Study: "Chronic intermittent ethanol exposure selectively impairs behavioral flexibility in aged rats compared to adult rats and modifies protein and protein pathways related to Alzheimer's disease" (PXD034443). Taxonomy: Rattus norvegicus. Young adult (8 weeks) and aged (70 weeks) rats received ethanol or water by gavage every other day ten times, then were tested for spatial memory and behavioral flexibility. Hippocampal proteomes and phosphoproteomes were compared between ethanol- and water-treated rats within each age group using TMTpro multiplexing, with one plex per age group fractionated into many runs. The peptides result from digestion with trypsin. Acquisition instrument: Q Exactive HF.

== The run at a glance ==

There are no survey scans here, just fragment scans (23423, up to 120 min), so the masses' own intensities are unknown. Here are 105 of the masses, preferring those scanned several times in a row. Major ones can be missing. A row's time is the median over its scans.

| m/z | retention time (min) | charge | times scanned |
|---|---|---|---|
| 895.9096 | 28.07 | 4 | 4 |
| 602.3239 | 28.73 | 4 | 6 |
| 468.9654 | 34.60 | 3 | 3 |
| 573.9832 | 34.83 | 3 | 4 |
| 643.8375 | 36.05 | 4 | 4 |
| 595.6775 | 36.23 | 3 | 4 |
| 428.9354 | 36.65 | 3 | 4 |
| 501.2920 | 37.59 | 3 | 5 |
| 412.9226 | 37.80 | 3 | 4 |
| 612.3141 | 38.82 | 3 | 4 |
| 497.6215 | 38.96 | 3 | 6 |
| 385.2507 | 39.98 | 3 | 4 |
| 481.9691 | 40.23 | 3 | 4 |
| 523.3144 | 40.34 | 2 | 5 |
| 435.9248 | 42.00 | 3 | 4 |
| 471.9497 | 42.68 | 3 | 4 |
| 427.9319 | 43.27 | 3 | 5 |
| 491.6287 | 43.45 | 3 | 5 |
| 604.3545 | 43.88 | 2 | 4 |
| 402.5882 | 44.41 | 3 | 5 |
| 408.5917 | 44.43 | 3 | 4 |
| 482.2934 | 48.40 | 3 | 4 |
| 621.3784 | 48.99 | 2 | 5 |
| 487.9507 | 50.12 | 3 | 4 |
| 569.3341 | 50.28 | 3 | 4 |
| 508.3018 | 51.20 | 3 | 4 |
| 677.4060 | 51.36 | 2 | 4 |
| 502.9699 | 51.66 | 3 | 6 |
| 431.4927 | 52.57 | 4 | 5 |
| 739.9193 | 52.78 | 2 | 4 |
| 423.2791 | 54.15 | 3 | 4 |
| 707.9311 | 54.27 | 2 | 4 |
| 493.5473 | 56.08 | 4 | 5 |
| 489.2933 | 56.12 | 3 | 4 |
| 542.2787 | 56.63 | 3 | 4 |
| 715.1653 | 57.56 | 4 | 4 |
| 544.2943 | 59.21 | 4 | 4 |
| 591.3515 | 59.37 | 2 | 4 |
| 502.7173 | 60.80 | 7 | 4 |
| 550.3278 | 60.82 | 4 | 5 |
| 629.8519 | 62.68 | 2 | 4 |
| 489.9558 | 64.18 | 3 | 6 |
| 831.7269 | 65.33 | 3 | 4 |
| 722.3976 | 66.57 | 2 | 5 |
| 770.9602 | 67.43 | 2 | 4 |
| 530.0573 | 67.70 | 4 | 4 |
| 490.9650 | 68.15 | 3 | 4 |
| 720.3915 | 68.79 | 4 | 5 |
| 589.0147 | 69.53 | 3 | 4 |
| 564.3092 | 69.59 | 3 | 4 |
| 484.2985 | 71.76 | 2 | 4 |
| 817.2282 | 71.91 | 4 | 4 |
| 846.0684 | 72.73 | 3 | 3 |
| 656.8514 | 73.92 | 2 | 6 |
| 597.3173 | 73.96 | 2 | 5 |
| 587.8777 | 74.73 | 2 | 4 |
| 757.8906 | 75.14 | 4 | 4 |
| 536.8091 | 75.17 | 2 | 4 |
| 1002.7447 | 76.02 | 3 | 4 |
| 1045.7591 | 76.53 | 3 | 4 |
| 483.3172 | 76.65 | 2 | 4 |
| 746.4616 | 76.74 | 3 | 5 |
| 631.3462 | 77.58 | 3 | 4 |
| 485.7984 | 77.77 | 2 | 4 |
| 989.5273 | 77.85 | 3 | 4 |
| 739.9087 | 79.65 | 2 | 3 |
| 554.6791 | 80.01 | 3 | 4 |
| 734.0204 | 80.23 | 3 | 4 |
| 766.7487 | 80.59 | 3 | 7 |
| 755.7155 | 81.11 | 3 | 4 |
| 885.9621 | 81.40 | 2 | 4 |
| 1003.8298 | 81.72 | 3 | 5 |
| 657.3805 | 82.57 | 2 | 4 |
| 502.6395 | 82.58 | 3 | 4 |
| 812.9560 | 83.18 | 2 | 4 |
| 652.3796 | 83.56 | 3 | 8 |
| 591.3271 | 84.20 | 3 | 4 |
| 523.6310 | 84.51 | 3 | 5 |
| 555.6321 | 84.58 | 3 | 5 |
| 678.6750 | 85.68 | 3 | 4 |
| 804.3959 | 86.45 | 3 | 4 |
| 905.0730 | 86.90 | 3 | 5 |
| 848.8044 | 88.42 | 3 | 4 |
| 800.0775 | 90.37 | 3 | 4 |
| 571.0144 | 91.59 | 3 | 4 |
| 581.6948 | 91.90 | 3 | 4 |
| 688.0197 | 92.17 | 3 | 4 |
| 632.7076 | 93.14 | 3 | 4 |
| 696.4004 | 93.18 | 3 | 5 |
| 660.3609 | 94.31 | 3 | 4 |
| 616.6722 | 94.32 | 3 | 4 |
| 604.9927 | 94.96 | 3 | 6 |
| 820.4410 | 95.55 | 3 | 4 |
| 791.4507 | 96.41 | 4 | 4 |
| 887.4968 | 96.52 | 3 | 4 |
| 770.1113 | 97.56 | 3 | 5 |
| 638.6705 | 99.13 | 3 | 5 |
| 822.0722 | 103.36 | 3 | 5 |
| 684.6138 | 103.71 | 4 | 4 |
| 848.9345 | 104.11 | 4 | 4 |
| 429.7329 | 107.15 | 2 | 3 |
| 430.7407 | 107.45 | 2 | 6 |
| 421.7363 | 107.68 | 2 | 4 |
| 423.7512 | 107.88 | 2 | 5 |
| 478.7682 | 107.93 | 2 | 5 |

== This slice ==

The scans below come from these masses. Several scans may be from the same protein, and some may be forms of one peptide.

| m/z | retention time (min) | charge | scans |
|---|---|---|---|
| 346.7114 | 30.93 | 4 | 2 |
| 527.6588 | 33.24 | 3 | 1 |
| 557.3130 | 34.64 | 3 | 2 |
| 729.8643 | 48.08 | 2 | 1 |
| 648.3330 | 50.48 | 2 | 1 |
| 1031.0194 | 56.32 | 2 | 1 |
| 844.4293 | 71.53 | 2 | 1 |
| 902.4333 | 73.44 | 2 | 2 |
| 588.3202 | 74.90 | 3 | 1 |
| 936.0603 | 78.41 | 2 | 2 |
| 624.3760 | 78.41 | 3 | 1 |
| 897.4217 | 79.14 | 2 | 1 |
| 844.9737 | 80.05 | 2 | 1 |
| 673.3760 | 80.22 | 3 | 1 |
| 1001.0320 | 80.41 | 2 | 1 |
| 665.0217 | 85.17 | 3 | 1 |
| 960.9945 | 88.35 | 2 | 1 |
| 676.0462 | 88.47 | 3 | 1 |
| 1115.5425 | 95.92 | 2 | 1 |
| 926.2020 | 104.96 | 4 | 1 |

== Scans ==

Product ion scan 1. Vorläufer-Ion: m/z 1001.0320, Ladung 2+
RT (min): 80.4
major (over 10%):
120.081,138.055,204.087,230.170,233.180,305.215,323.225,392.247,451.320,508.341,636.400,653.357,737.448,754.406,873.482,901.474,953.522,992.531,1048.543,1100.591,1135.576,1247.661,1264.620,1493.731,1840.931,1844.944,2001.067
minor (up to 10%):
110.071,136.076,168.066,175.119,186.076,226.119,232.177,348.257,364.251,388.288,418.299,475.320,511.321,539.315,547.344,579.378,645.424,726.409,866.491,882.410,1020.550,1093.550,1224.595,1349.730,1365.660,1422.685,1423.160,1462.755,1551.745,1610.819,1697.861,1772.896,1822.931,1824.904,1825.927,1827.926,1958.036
Ions assigned: y1 +K(tmtpro) at 451.320 | y2 +G at 508.341 | y3 +A at 579.378 | y4 +G at 636.400 | y5 +T at 737.448 | y6 +E at 866.491 | y7 +S at 953.522 | y8 +F at 1100.591 | y9 +F at 1247.661 | y11 +NT at 1462.755 | b1 +(tmtpro)-S at 392.247 | b2 +F at 539.315 | b3 +N at 653.357 | b4 +T at 754.406 | b5 +F at 901.474 | b6 +F at 1048.543 | b7 +S at 1135.576 | b8 +E at 1264.620 | b9 +T at 1365.660 | b10 +G at 1422.685 | b11 +A at 1493.731 | a1 at 364.251 | a2 at 511.321 | a4 at 726.409 | a5 at 873.482 | a6 at 1020.550 | parent at 2001.067 | Imm-F at 120.081 | cleaved tag at 305.215
Call: (tmtpro)-SFNTFFSETGAGK(tmtpro)
Probability: 0.99
Source protein: Tubulin alpha-1A chain (Tuba1a, P68370) (or a close relative)

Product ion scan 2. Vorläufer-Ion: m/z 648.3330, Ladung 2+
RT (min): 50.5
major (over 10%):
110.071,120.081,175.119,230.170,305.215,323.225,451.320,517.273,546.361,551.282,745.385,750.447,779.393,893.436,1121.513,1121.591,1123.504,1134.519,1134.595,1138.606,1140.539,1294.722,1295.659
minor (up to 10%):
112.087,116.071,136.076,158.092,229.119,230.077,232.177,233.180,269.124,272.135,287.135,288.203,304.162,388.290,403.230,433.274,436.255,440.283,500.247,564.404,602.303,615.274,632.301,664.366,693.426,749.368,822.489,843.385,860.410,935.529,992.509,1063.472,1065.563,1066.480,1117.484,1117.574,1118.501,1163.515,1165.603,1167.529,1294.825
Ions assigned: y1 +R at 175.119 | y2 +E at 304.162 | y3 +V at 403.230 | y4 +N at 517.273 | y5 +D at 632.301 | y6 +I at 745.385 | y7 +D at 860.410 | b1 +(tmtpro)-M at 436.255 | b2 +D at 551.282 | b3 +I at 664.366 | b4 +D at 779.393 | b5 +N at 893.436 | b6 +V at 992.509 | y1-NH3 at 158.092 | y2-NH3 at 287.135 | y4-NH3 at 500.247 | y5-NH3 at 615.274 | y7-NH3 at 843.385 | parent at 1295.659 | Imm-R-NH3 at 112.087 | cleaved tag at 305.215
Call: (tmtpro)-MDIDNVER
Probability: 0.99
Source protein: P-type phospholipid transporter (Abca1, A0A8I5ZLK5)
Likely also present: (tmtpro)-GALFGANANR (2+), giving b2 at 433.274 | b3 at 546.361 | y6 at 602.303 | b4 at 693.426 | y7 at 749.368 | b5 at 750.447 | b7 at 935.529

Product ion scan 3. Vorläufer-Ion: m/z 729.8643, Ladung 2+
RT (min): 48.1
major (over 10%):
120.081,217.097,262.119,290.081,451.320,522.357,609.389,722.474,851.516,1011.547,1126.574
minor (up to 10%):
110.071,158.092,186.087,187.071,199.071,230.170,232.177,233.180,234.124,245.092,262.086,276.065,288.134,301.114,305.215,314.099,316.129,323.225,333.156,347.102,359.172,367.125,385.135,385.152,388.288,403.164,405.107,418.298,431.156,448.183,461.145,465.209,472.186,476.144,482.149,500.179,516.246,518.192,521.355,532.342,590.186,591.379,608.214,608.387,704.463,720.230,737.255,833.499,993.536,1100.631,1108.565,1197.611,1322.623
Ions assigned: y1 +K(tmtpro) at 451.320 | y2 +A at 522.357 | y3 +S at 609.389 | y4 +L at 722.474 | y5 +E at 851.516 | y6 +C(cam) at 1011.547 | y7 +D at 1126.574 | y8 +A at 1197.611 | b2 +FN at 262.119 | b3 +A at 333.156 | b4 +D at 448.183 | b5 +C(cam) at 608.214 | b6 +E at 737.255 | y3-H2O at 591.379 | y4-H2O at 704.463 | y5-H2O at 833.499 | y6-H2O at 993.536 | y7-H2O at 1108.565 | b2-NH3 at 245.092 | b3-NH3 at 316.129 | b4-NH3 at 431.156 | b6-NH3 at 720.230 | a2 at 234.124 | int(NA-CO) at 158.092 | int(NA) at 186.087 | int(AD) at 187.071 | int(C(cam)E-CO) at 262.086 | int(DC(cam)) at 276.065 | int(C(cam)E) at 290.081 | int(NAD) at 301.114 | int(ADC(cam)) at 347.102 | int(C(cam)EL-H2O) at 385.152 | int(C(cam)EL) at 403.164 | int(DC(cam)E) at 405.107 | int(NADC(cam)) at 461.145 | int(ADC(cam)E) at 476.144 | int(DC(cam)EL) at 518.192 | Imm-F at 120.081 | cleaved tag at 305.215
Call: FNADC(cam)ELSAK(tmtpro)
Probability: 0.99
Source protein: Metaxin (Mtx3, A0ABK0LPS2)

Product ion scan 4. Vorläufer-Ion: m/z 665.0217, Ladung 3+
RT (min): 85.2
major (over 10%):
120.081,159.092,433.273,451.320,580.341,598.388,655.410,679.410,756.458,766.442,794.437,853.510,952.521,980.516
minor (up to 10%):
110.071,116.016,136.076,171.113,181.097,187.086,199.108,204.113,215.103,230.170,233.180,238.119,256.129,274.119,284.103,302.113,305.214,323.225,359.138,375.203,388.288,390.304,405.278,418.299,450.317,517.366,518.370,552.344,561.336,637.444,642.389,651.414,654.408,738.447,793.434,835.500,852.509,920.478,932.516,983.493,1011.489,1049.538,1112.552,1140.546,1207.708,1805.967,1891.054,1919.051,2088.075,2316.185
Ions assigned: y1 +K(tmtpro) at 451.320 | y2 +F at 598.388 | y3 +G at 655.410 | y4 +T at 756.458 | y5 +P at 853.510 | b1 +(tmtpro)-Q at 433.273 | b2 +F at 580.341 | b3 +V at 679.410 | b4 +D at 794.437 | b5 +W at 980.516 | b6 +C(cam) at 1140.546 | y4-H2O at 738.447 | y5-H2O at 835.500 | a1 at 405.278 | a2 at 552.344 | a3 at 651.414 | a4 at 766.442 | a5 at 952.521 | a6 at 1112.552 | int(PT-CO) at 171.113 | int(PT-H2O) at 181.097 | int(PT) at 199.108 | int(VD) at 215.103 | int(PTG-H2O) at 238.119 | int(PTG) at 256.129 | int(DW-CO) at 274.119 | int(DW) at 302.113 | int(C(cam)PT) at 359.138 | Imm-F at 120.081 | Imm-W at 159.092 | cleaved tag at 305.214
Call: (tmtpro)-QFVDWC(cam)PTGFK(tmtpro)
Probability: 0.99
Source protein: Tubulin alpha-1A chain (Tuba1a, P68370) (or a close relative)

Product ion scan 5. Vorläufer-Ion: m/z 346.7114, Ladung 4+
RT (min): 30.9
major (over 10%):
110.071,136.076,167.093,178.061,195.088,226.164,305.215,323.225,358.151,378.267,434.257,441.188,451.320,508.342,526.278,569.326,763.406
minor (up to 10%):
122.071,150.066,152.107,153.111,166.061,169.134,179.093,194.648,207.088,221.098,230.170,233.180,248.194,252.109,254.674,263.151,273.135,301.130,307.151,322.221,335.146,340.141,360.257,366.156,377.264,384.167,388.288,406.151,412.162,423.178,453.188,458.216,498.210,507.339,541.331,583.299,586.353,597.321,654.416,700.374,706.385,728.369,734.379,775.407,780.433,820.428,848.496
Ions assigned: y1 +K(tmtpro) at 451.320 | y1^2 at 226.164 | y2 +G at 508.342 | y2^2 at 254.674 | b4 at 763.406 | Imm-H at 110.071 | Imm-Y at 136.076 | cleaved tag at 305.215
Call: (tmtpro)-GHYTIGK(tmtpro)
Probability: 0.80
Competing matches: other (confidence 0.20)
Source protein: Tubulin alpha-1A chain (Tuba1a, P68370) (or a close relative), if the peptide is right

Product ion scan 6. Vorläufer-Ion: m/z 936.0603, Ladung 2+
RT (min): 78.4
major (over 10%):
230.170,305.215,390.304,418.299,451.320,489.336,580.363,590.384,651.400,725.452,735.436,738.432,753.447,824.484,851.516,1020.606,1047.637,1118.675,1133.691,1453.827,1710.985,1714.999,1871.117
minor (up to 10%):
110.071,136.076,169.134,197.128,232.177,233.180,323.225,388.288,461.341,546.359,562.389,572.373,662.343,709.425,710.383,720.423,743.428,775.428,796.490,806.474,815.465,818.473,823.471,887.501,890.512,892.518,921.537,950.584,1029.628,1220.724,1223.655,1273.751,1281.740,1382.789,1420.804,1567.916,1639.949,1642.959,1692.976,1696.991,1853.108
Ions assigned: y1 +K(tmtpro) at 451.320 | y2 +E at 580.363 | y3 +A at 651.400 | y4 +S at 738.432 | y5 +I at 851.516 | y6 +V at 950.584 | y7 +P at 1047.637 | y8 +A at 1118.675 | y9 +Y at 1281.740 | y10 +T at 1382.789 | y11 +A at 1453.827 | b1 +(tmtpro)-L at 418.299 | b2 +A at 489.336 | b3 +T at 590.384 | b4 +Y at 753.447 | b5 +A at 824.484 | b6 +P at 921.537 | b7 +V at 1020.606 | b8 +I at 1133.691 | b9 +S at 1220.724 | b11 +AE at 1420.804 | y4-H2O at 720.423 | y7-H2O at 1029.628 | b3-H2O at 572.373 | b4-H2O at 735.436 | b5-H2O at 806.474 | b10-H2O at 1273.751 | a1 at 390.304 | a2 at 461.341 | a3 at 562.389 | a4 at 725.452 | a5 at 796.490 | parent at 1871.117 | int(PV-CO) at 169.134 | int(PV) at 197.128 | Imm-Y at 136.076 | cleaved tag at 305.215
Call: (tmtpro)-LATYAPVISAEK(tmtpro)
Probability: 0.99
Source protein: Tubulin alpha-1A chain (Tuba1a, P68370) (or a close relative)

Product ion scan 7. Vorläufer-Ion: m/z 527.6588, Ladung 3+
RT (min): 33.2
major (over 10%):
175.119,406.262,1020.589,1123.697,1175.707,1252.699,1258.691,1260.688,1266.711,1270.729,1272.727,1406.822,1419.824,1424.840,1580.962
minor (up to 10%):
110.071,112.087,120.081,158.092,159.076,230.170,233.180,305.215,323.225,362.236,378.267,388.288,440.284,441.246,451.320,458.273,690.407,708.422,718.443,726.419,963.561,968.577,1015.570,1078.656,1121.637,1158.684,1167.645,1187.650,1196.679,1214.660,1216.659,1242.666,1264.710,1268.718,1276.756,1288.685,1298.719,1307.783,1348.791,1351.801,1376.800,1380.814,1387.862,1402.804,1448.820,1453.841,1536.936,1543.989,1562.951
Ions assigned: y1 +R at 175.119 | y4 +PSV at 458.273 | y7 +STK(tmtpro) at 1078.656 | y8 +P at 1175.707 | b1 +(tmtpro)-T at 406.262 | b5 at 1123.697 | b7 +PS at 1307.783 | y1-NH3 at 158.092 | y4-NH3 at 441.246 | y8-NH3 at 1158.684 | a1 at 378.267 | parent at 1580.962 | Imm-R-NH3 at 112.087 | cleaved tag at 305.215
Call: (tmtpro)-TPSTK(tmtpro)PSVR
Probability: 0.99
Source protein: a variant or close relative of MTSS I-BAR domain containing 2 (Mtss2, D4A3S6)

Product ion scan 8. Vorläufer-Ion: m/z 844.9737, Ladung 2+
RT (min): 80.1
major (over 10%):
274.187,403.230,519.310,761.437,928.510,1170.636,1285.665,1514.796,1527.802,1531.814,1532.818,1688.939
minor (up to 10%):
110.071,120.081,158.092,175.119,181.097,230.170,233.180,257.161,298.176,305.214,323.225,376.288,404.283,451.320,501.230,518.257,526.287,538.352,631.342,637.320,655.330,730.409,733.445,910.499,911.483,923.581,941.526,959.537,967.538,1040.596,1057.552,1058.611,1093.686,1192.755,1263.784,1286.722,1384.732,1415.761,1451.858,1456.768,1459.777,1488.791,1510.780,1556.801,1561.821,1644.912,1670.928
Ions assigned: y1 +R at 175.119 | y2 +V at 274.187 | y3 +E at 403.230 | y4 +D at 518.257 | y5 +I at 631.342 | y6 +V at 730.409 | y8 +PT at 928.510 | y9 +E at 1057.552 | y10 +L at 1170.636 | y11 +D at 1285.665 | b1 +(tmtpro)-V at 404.283 | b2 +D at 519.310 | b4 +LE at 761.437 | b6 +PT at 959.537 | b7 +V at 1058.611 | b9 +ID at 1286.722 | b10 +E at 1415.761 | y1-NH3 at 158.092 | y2-NH3 at 257.161 | y4-NH3 at 501.230 | y8-H2O at 910.499 | y8-NH3 at 911.483 | b6-H2O at 941.526 | b7-H2O at 1040.596 | a1 at 376.288 | a4 at 733.445 | parent at 1688.939 | int(PTV) at 298.176 | int(PTVID) at 526.287 | int(PTVIDE) at 655.330 | cleaved tag at 305.214
Call: (tmtpro)-VDLEPTVIDEVR
Probability: 0.99
Source protein: Tubulin alpha-1A chain (Tuba1a, P68370) (or a close relative)

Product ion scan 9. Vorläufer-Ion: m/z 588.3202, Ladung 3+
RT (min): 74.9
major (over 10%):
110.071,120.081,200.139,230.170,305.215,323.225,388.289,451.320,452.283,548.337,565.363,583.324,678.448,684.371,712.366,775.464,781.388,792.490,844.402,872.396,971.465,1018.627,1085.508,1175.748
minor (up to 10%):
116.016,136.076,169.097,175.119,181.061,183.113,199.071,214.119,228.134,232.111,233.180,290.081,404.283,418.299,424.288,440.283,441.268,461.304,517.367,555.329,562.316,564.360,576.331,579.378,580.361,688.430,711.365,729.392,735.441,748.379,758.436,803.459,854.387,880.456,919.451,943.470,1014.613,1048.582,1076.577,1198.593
Ions assigned: y1 +K(tmtpro) at 451.320 | y2 +N at 565.363 | y3 +L at 678.448 | y4 +N at 792.490 | b1 +(tmtpro)-F at 452.283 | b2 +M at 583.324 | b3 +E at 712.366 | b4 +C(cam) at 872.396 | b5 +V at 971.465 | b6 +N at 1085.508 | b7 +L at 1198.593 | y2-NH3 at 548.337 | y4-NH3 at 775.464 | b4-H2O at 854.387 | a1 at 424.288 | a2 at 555.329 | a3 at 684.371 | a4 at 844.402 | a5 at 943.470 | int(NL-CO) at 200.139 | int(VN) at 214.119 | int(NL) at 228.134 | int(EC(cam)) at 290.081 | Imm-F at 120.081 | cleaved tag at 305.215
Call: (tmtpro)-FMEC(cam)VNLNK(tmtpro)
Probability: 0.99
Source protein: P-type phospholipid transporter (Abca1, A0A8I5ZLK5)

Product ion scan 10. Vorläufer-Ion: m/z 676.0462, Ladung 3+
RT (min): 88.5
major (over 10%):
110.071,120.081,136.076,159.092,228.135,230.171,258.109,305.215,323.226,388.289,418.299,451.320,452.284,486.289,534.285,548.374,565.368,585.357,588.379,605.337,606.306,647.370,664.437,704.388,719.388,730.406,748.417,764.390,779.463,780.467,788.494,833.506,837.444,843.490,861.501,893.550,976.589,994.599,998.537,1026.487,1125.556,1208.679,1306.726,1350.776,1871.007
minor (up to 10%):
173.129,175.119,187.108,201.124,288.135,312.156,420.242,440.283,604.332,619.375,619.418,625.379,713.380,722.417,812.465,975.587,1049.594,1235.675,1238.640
Ions assigned: y1 +K(tmtpro) at 451.320 | y2 +H at 588.379 | y4 +LS at 788.494 | b4 at 764.390 | b6 +FD at 1026.487 | b7 +V at 1125.556 | b8 +L at 1238.640 | Imm-H at 110.071 | Imm-F at 120.081 | Imm-W at 159.092 | cleaved tag at 305.215
Call: (tmtpro)-WADSFDVLLSHK(tmtpro)
Probability: 0.99
Source protein: Regulator of G-protein signaling 8 (Rgs8, P49804)

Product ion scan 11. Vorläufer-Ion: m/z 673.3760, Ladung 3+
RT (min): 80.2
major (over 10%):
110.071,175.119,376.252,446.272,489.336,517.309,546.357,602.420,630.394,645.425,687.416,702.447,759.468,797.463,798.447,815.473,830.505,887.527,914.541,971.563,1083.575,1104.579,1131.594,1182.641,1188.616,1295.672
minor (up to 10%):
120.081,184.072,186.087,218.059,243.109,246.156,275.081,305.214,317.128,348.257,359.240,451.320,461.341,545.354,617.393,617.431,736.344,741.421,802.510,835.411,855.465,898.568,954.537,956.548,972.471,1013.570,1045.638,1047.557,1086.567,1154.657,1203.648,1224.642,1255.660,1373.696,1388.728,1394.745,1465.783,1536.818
Ions assigned: y1 +R at 175.119 | y2 +A at 246.156 | y3 +L at 359.240 | y4 +S at 446.272 | y5 +A at 517.309 | y6 +L at 630.394 | y7 +G at 687.416 | y8 +Q at 815.473 | y9 +V at 914.541 | y10 +G at 971.563 | y11 +C(cam) at 1131.594 | y12 +G at 1188.616 | y15 +GGA at 1373.696 | b1 +(tmtpro)-A at 376.252 | b2 +L at 489.336 | b3 +G at 546.357 | b4 +V at 645.425 | b5 +G at 702.447 | b6 +G at 759.468 | b7 +A at 830.505 | b8 +G at 887.527 | b9 +C(cam) at 1047.557 | b10 +G at 1104.579 | b11 +V at 1203.648 | b13 +QG at 1388.728 | y8-H2O at 797.463 | y8-NH3 at 798.447 | y10-NH3 at 954.537 | b10-H2O at 1086.567 | a1 at 348.257 | a2 at 461.341 | a4 at 617.431 | a7 at 802.510 | int(QG) at 186.087 | int(GC(cam)) at 218.059 | int(GGAG) at 243.109 | int(GC(cam)G) at 275.081 | int(C(cam)GV) at 317.128 | cleaved tag at 305.214
Call: (tmtpro)-ALGVGGAGC(cam)GVQGLASLAR
Probability: 0.99
Source protein: F-box protein 41 (Fbxo41, A0A0G2K9A9)

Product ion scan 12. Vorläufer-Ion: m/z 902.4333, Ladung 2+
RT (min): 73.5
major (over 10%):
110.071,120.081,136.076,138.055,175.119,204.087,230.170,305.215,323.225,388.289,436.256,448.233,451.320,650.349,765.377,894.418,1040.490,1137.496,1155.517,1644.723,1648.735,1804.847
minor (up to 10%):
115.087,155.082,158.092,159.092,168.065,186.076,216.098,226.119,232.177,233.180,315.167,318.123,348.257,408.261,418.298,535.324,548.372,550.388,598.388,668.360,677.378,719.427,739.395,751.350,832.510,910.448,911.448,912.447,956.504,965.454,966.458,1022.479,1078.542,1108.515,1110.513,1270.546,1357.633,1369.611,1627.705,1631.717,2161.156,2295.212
Ions assigned: y1 +R at 175.119 | y3 +IC(cam) at 448.233 | y7 at 910.448 | b1 +(tmtpro)-M at 436.256 | b2 +V at 535.324 | b3 +D at 650.349 | b4 +N(deam) at 765.377 | b5 +E at 894.418 | b6 +A at 965.454 | b7 +I at 1078.542 | y1-NH3 at 158.092 | y2-NH3 at 318.123 | y9-NH3 at 1137.496 | a1 at 408.261 | Imm-Y at 136.076 | cleaved tag at 305.215
Call: (tmtpro)-MVDN(deam)EAIYDIC(cam)R
Probability: 0.99
Source protein: Tubulin alpha-1A chain (Tuba1a, P68370) (or a close relative)

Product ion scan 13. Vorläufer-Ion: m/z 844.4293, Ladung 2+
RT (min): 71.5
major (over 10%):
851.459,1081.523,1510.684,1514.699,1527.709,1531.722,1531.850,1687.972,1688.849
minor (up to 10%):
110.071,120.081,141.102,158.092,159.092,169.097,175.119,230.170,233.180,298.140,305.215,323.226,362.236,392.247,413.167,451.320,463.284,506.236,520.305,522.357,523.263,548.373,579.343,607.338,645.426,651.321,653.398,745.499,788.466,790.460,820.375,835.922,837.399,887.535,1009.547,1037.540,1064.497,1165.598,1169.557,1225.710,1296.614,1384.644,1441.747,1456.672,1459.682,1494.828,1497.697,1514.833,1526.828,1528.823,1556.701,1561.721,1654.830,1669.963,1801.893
Ions assigned: y1 +R at 175.119 | y4 +NFS at 523.263 | y5 +Q at 651.321 | y6 +W at 837.399 | y8 +PF at 1081.523 | y10 +QS at 1296.614 | b1 +(tmtpro)-S at 392.247 | b2 +Q at 520.305 | b3 +S at 607.338 | b5 +PF at 851.459 | b6 +W at 1037.540 | b7 +Q at 1165.598 | y1-NH3 at 158.092 | y4-NH3 at 506.236 | y6-NH3 at 820.375 | y8-NH3 at 1064.497 | a3 at 579.343 | a6 at 1009.547 | parent-NH3^2 at 835.922 | Imm-F at 120.081 | Imm-W at 159.092 | cleaved tag at 305.215
Call: (tmtpro)-SQSPFWQNFSR
Probability: 0.99
Source protein: Rho guanine nucleotide exchange factor 9 (Arhgef9, A0ABK0KXX9)

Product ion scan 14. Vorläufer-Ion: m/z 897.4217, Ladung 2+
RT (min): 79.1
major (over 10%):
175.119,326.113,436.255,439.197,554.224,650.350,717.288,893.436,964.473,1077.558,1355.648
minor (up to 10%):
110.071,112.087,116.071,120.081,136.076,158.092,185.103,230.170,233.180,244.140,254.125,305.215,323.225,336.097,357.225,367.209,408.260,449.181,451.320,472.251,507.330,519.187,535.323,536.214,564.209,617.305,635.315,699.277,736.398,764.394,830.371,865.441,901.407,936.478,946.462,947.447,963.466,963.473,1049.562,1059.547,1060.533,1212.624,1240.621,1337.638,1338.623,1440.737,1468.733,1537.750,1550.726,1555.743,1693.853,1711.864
Against scan 12, the neutral mass is about 10.02 Da lighter. Recurring here: that scan's b1, b2, b3 and y1.
Ions assigned: y1 +R at 175.119 | y2 +C(triox) at 326.113 | y3 +I at 439.197 | y4 +D at 554.224 | y5 +Y at 717.288 | y6 +I at 830.371 | y7 +A at 901.407 | b1 +(tmtpro)-M at 436.255 | b2 +V at 535.323 | b3 +D at 650.350 | b4 +N at 764.394 | b5 +E at 893.436 | b6 +A at 964.473 | b7 +I at 1077.558 | b8 +Y at 1240.621 | b9 +D at 1355.648 | b10 +I at 1468.733 | y1-NH3 at 158.092 | y4-H2O at 536.214 | y5-H2O at 699.277 | b6-H2O at 946.462 | b6-NH3 at 947.447 | b7-H2O at 1059.547 | b7-NH3 at 1060.533 | b9-H2O at 1337.638 | b9-NH3 at 1338.623 | a1 at 408.260 | a2 at 507.330 | a4 at 736.398 | a5 at 865.441 | a6 at 936.478 | a7 at 1049.562 | a8 at 1212.624 | a10 at 1440.737 | Imm-R-NH3 at 112.087 | Imm-Y at 136.076 | cleaved tag at 305.215
Call: (tmtpro)-MVDNEAIYDIC(triox)R
Probability: 0.90
Source protein: Tubulin alpha-1A chain (Tuba1a, P68370) (or a close relative)

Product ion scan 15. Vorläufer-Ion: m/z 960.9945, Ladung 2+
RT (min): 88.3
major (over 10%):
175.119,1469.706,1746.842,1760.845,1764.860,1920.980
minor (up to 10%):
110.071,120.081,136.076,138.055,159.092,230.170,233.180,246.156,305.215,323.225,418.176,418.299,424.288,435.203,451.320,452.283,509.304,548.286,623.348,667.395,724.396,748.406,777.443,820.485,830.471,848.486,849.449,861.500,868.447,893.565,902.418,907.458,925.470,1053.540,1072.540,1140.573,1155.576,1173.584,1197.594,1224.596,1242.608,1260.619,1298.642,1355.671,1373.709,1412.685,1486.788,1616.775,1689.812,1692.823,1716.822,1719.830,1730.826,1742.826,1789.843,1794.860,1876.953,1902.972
Ions assigned: y1 +R at 175.119 | y3 +ME at 435.203 | y4 +L at 548.286 | y6 +SL at 748.406 | y7 +T at 849.449 | y9 +GF at 1053.540 | y10 +S at 1140.573 | y11 +G at 1197.594 | y12 +T at 1298.642 | y13 +G at 1355.671 | y14 +G at 1412.685 | y15 +G at 1469.706 | b1 +(tmtpro)-F at 452.283 | b2 +G at 509.304 | b4 +GG at 623.348 | b5 +T at 724.396 | b7 +GS at 868.447 | b8 +G at 925.470 | b9 +F at 1072.540 | b10 +T at 1173.584 | b11 +S at 1260.619 | b12 +L at 1373.709 | b13 +L at 1486.788 | y3-NH3 at 418.176 | b8-H2O at 907.458 | b10-H2O at 1155.576 | b11-H2O at 1242.608 | a1 at 424.288 | parent at 1920.980 | Imm-F at 120.081 | cleaved tag at 305.215
Call: (tmtpro)-FGGGTGSGFTSLLMER
Probability: 0.99
Source protein: Tubulin alpha-1A chain (Tuba1a, P68370) (or a close relative)

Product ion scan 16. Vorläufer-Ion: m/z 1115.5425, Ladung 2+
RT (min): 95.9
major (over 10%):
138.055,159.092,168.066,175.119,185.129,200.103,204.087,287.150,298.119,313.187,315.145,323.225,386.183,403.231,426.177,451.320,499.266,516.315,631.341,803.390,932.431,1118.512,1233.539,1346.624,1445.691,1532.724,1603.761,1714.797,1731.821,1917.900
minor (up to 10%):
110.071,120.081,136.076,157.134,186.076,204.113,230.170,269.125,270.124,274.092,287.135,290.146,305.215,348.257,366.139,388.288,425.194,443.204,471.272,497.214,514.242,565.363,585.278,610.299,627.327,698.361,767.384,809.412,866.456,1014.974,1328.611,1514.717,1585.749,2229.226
Ions assigned: y1 +R at 175.119 | y2 +D at 290.146 | y3 +L at 403.231 | y4 +I at 516.315 | y5 +D at 631.341 | y7 +GD at 803.390 | y8 +E at 932.431 | y9 +W at 1118.512 | y10 +D at 1233.539 | y11 +L at 1346.624 | y12 +V at 1445.691 | y13 +S at 1532.724 | y14 +A at 1603.761 | y15 +Q at 1731.821 | y16 +W at 1917.900 | b2 +IA at 185.129 | b3 +Q at 313.187 | b4 +W at 499.266 | b5 +Q at 627.327 | b6 +A at 698.361 | y11-H2O at 1328.611 | y13-H2O at 1514.717 | y14-H2O at 1585.749 | y17-NH3^2 at 1014.974 | b5-NH3 at 610.299 | b7-H2O at 767.384 | b8-H2O at 866.456 | a2 at 157.134 | a4 at 471.272 | int(AQ) at 200.103 | int(QAS-H2O) at 269.125 | int(QAS) at 287.135 | int(QW-CO) at 287.150 | int(QW) at 315.145 | int(AQW) at 386.183 | int(QWQ) at 443.204 | int(AQWQ) at 514.242 | Imm-W at 159.092
Call: IAQWQASVLDWEGDDILDR
Probability: 0.99
Source protein: Rho guanine nucleotide exchange factor 9 (Arhgef9, A0ABK0KXX9)

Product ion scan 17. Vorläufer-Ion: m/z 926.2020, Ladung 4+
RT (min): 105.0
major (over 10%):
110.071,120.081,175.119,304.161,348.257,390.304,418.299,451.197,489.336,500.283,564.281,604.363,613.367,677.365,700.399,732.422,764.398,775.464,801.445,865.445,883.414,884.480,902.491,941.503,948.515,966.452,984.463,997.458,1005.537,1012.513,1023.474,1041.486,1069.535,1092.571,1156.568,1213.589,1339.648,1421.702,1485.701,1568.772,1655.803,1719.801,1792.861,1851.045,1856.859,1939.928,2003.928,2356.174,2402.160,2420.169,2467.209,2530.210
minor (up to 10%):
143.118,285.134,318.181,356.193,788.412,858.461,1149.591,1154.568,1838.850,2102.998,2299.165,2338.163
Ions assigned: y1 +R at 175.119 | y2 +E at 304.161 | y3 +M(ox) at 451.197 | y4 +L at 564.281 | y5 +L at 677.365 | y6 +S at 764.398 | y7 +T at 865.445 | y8 +F at 1012.513 | y9 +G at 1069.535 | y10 +S at 1156.568 | y11 +G at 1213.589 | y15 at 1485.701 | y17 +SF at 1719.801 | y18 +H at 1856.859 | y19 +F at 2003.928 | y20 +V at 2102.998 | y23 +GFL at 2420.169 | b1 +(tmtpro)-L at 418.299 | b2 +A at 489.336 | b3 +D at 604.363 | b4 +Q at 732.422 | b5 +C(triox) at 883.414 | b6 +T at 984.463 | b7 +G at 1041.486 | b8 +L at 1154.568 | b10 +QG at 1339.648 | y4-CH4SO at 500.283 | y5-CH4SO at 613.367 | y6-CH4SO at 700.399 | y7-CH4SO at 801.445 | y8-CH4SO at 948.515 | y9-CH4SO at 1005.537 | y10-CH4SO at 1092.571 | y11-CH4SO at 1149.591 | y15-CH4SO at 1421.702 | y16-CH4SO at 1568.772 | y17-CH4SO at 1655.803 | y18-CH4SO at 1792.861 | y18-H2O at 1838.850 | y19-CH4SO at 1939.928 | y22-CH4SO at 2299.165 | y23-CH4SO at 2356.174 | y23-H2O at 2402.160 | y24-H2O at 2530.210 | b6-H2O at 966.452 | b7-H2O at 1023.474 | a1 at 390.304 | int(FH) at 285.134 | int(GFL) at 318.181 | int(GLQG) at 356.193 | Imm-H at 110.071 | Imm-F at 120.081
Call: (tmtpro)-LADQC(triox)TGLQGFLVFHSFGGGTGSGFTSLLM(ox)ER
Probability: 0.90
Source protein: Tubulin alpha-1A chain (Tuba1a, P68370) (or a close relative)

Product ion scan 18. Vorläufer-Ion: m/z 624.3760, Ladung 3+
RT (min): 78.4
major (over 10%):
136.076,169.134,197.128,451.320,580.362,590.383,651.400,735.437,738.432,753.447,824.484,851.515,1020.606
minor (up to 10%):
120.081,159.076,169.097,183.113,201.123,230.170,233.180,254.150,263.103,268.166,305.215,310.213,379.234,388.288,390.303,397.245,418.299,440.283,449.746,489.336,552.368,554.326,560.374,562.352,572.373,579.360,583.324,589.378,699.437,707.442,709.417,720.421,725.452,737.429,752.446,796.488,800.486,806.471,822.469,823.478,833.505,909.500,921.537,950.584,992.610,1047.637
Same neutral mass as scan 6, in a different charge state and at about the same time. Shared peaks include that scan's b7, y1, y2, y3, y4, y5, y6 and y7.
Ions assigned: y1 +K(tmtpro) at 451.320 | y2 +E at 580.362 | y3 +A at 651.400 | y4 +S at 738.432 | y5 +I at 851.515 | y6 +V at 950.584 | y7 +P at 1047.637 | b1 +(tmtpro)-L at 418.299 | b2 +A at 489.336 | b3 +T at 590.383 | b4 +Y at 753.447 | b5 +A at 824.484 | b6 +P at 921.537 | b7 +V at 1020.606 | y2-H2O at 562.352 | y4-H2O at 720.421 | y5-H2O at 833.505 | b3-H2O at 572.373 | b4-H2O at 735.437 | b5-H2O at 806.471 | a1 at 390.303 | a4 at 725.452 | a5 at 796.488 | a7 at 992.610 | int(SA) at 159.076 | int(AP) at 169.097 | int(PV-CO) at 169.134 | int(IS-H2O) at 183.113 | int(PV) at 197.128 | int(IS) at 201.123 | int(APV) at 268.166 | int(PVI) at 310.213 | int(PVIS) at 397.245 | Imm-Y at 136.076 | cleaved tag at 305.215
Call: (tmtpro)-LATYAPVISAEK(tmtpro)
Probability: 0.99
Source protein: Tubulin alpha-1A chain (Tuba1a, P68370) (or a close relative)

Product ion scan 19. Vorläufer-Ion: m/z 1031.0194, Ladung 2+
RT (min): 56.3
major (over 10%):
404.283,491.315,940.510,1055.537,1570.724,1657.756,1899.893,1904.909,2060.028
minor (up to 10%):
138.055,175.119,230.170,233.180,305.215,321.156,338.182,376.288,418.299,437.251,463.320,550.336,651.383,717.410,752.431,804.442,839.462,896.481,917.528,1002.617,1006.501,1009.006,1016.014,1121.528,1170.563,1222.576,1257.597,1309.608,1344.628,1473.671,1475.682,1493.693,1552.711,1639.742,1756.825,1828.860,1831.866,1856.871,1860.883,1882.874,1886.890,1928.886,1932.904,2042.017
Ions assigned: y1 +R at 175.119 | y2 +Y at 338.182 | y3 +V at 437.251 | y4 +I at 550.336 | y5 +T at 651.383 | y6 +T at 752.431 | y7 +S at 839.462 | y8 +T at 940.510 | y9 +D at 1055.537 | y10 +D at 1170.563 | y11 +S at 1257.597 | y12 +S at 1344.628 | y13 +E at 1473.671 | y14 +P at 1570.724 | y15 +S at 1657.756 | b1 +(tmtpro)-V at 404.283 | b2 +S at 491.315 | b4 +PE at 717.410 | b5 +S at 804.442 | b7 +SD at 1006.501 | b8 +D at 1121.528 | b9 +T at 1222.576 | b10 +S at 1309.608 | y2-NH3 at 321.156 | y14-H2O at 1552.711 | y15-H2O at 1639.742 | b12-H2O at 1493.693 | a1 at 376.288 | a2 at 463.320 | cleaved tag at 305.215
Call: (tmtpro)-VSPESSDDTSTTIVYR
Probability: 0.99
Source protein: Isoform 2 of Glutaminase kidney isoform, mitochondrial (Gls, P13264-2)

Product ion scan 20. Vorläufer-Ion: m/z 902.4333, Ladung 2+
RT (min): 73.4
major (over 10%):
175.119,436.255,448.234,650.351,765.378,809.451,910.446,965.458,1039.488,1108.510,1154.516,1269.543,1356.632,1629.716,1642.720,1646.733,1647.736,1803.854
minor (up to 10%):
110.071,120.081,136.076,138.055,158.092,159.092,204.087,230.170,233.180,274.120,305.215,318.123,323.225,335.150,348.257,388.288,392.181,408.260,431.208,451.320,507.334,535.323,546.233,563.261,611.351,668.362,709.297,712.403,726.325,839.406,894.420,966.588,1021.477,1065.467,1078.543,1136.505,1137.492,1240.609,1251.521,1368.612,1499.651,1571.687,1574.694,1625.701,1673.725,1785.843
The same precursor as scan 12 and at about the same time. Recurring here: that scan's b3, b4, b5, b6, b7, y1, y3 and y7.
Ions assigned: y1 +R at 175.119 | y2 +C(cam) at 335.150 | y3 +I at 448.234 | y4 +D at 563.261 | y5 +Y at 726.325 | y6 +I at 839.406 | y7 +A at 910.446 | y8 +E at 1039.488 | y9 +N(deam) at 1154.516 | y10 +D at 1269.543 | y11 +V at 1368.612 | b1 +(tmtpro)-M at 436.255 | b2 +V at 535.323 | b3 +D at 650.351 | b4 +N(deam) at 765.378 | b5 +E at 894.420 | b6 +A at 965.458 | b7 +I at 1078.543 | b9 +YD at 1356.632 | y1-NH3 at 158.092 | y2-NH3 at 318.123 | y3-NH3 at 431.208 | y4-NH3 at 546.233 | y5-NH3 at 709.297 | y8-H2O at 1021.477 | y9-H2O at 1136.505 | y9-NH3 at 1137.492 | y10-H2O at 1251.521 | a1 at 408.260 | a2 at 507.334 | parent at 1803.854 | int(IC(cam)) at 274.120 | int(IYD) at 392.181 | Imm-Y at 136.076 | cleaved tag at 305.215
Call: (tmtpro)-MVDN(deam)EAIYDIC(cam)R
Probability: 0.99
Source protein: Tubulin alpha-1A chain (Tuba1a, P68370) (or a close relative)

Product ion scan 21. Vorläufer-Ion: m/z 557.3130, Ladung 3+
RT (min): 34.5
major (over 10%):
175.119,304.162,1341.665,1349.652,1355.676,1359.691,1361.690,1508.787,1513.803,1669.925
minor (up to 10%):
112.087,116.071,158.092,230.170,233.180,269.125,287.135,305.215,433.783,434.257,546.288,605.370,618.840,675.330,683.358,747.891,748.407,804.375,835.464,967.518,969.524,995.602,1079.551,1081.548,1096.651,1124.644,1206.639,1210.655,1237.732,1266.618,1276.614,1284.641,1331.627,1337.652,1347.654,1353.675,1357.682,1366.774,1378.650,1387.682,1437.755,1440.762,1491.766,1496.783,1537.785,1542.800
Ions assigned: y1 +R at 175.119 | y2 +E at 304.162 | y4 +LE at 546.288 | y5 +E at 675.330 | y6 +E at 804.375 | y7^2 +K(tmtpro) at 618.840 | b1 +(tmtpro)-E at 434.257 | b2^2 +K(tmtpro) at 433.783 | b3 +E at 995.602 | b4 +E at 1124.644 | b5 +L at 1237.732 | b6 +E at 1366.774 | b7^2 +E at 748.407 | y1-NH3 at 158.092 | y2-NH3 at 287.135 | a4 at 1096.651 | parent^2 at 835.464 | parent at 1669.925 | Imm-R-NH3 at 112.087 | cleaved tag at 305.215
Call: (tmtpro)-EK(tmtpro)EELEER
Probability: 0.99
Source protein: F-box protein 41 (Fbxo41, A0A0G2K9A9)

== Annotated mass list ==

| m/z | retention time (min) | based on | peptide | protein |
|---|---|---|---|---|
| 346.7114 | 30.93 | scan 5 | (tmtpro)-GHYTIGK(tmtpro) (uncertain) | Tuba1a (or a close relative), if the peptide is right |
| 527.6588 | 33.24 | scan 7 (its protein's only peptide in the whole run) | (tmtpro)-TPSTK(tmtpro)PSVR | a variant or close relative of Mtss2 (rests on one peptide) |
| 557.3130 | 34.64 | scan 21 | (tmtpro)-EK(tmtpro)EELEER | Fbxo41 |
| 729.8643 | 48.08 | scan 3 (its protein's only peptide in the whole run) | FNADC(cam)ELSAK(tmtpro) | Mtx3 (rests on one peptide) |
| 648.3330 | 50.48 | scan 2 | (tmtpro)-MDIDNVER | Abca1 |
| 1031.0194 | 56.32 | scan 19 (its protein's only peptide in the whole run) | (tmtpro)-VSPESSDDTSTTIVYR | Gls (rests on one peptide) |
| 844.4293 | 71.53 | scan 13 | (tmtpro)-SQSPFWQNFSR | Arhgef9 |
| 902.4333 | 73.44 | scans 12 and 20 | (tmtpro)-MVDN(deam)EAIYDIC(cam)R | Tuba1a (or a close relative) |
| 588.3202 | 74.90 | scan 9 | (tmtpro)-FMEC(cam)VNLNK(tmtpro) | Abca1 |
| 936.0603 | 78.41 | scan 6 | (tmtpro)-LATYAPVISAEK(tmtpro) | Tuba1a (or a close relative) |
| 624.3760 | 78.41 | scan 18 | (tmtpro)-LATYAPVISAEK(tmtpro) | Tuba1a (or a close relative) |
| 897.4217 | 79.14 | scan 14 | (tmtpro)-MVDNEAIYDIC(triox)R | Tuba1a (or a close relative) |
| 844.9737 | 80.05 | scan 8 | (tmtpro)-VDLEPTVIDEVR | Tuba1a (or a close relative) |
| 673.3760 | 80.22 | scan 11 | (tmtpro)-ALGVGGAGC(cam)GVQGLASLAR | Fbxo41 |
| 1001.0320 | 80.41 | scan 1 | (tmtpro)-SFNTFFSETGAGK(tmtpro) | Tuba1a (or a close relative) |
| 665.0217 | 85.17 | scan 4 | (tmtpro)-QFVDWC(cam)PTGFK(tmtpro) | Tuba1a (or a close relative) |
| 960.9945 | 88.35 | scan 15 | (tmtpro)-FGGGTGSGFTSLLMER | Tuba1a (or a close relative) |
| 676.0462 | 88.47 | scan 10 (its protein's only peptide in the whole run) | (tmtpro)-WADSFDVLLSHK(tmtpro) | Rgs8 (rests on one peptide) |
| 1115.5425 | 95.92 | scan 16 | IAQWQASVLDWEGDDILDR | Arhgef9 |
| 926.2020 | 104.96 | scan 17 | (tmtpro)-LADQC(triox)TGLQGFLVFHSFGGGTGSGFTSLLM(ox)ER | Tuba1a (or a close relative) |

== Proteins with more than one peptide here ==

- Scans 1, 4, 6, 8, 12, 14, 15, 17, 18 and 20: 7 peptides of Tubulin alpha-1A chain (Tuba1a, P68370). These scans cover residues 48-60, 68-79, 125-156, 203-214, 269-280 and 342-352 of its 451 residues. Each could also come from a close relative. Scan 5 may belong here too.
- Scans 2 and 9: 2 peptides of P-type phospholipid transporter (Abca1, A0A8I5ZLK5). These scans cover residues 501-509 and 558-565 of its 2263 residues.
- Scans 11 and 21: 2 peptides of F-box protein 41 (Fbxo41, A0A0G2K9A9). These scans cover residues 259-266 and 745-763 of its 952 residues.
- Scans 13 and 16: 2 peptides of Rho guanine nucleotide exchange factor 9 (Arhgef9, A0ABK0KXX9). These scans cover residues 315-333 and 518-528 of its 534 residues.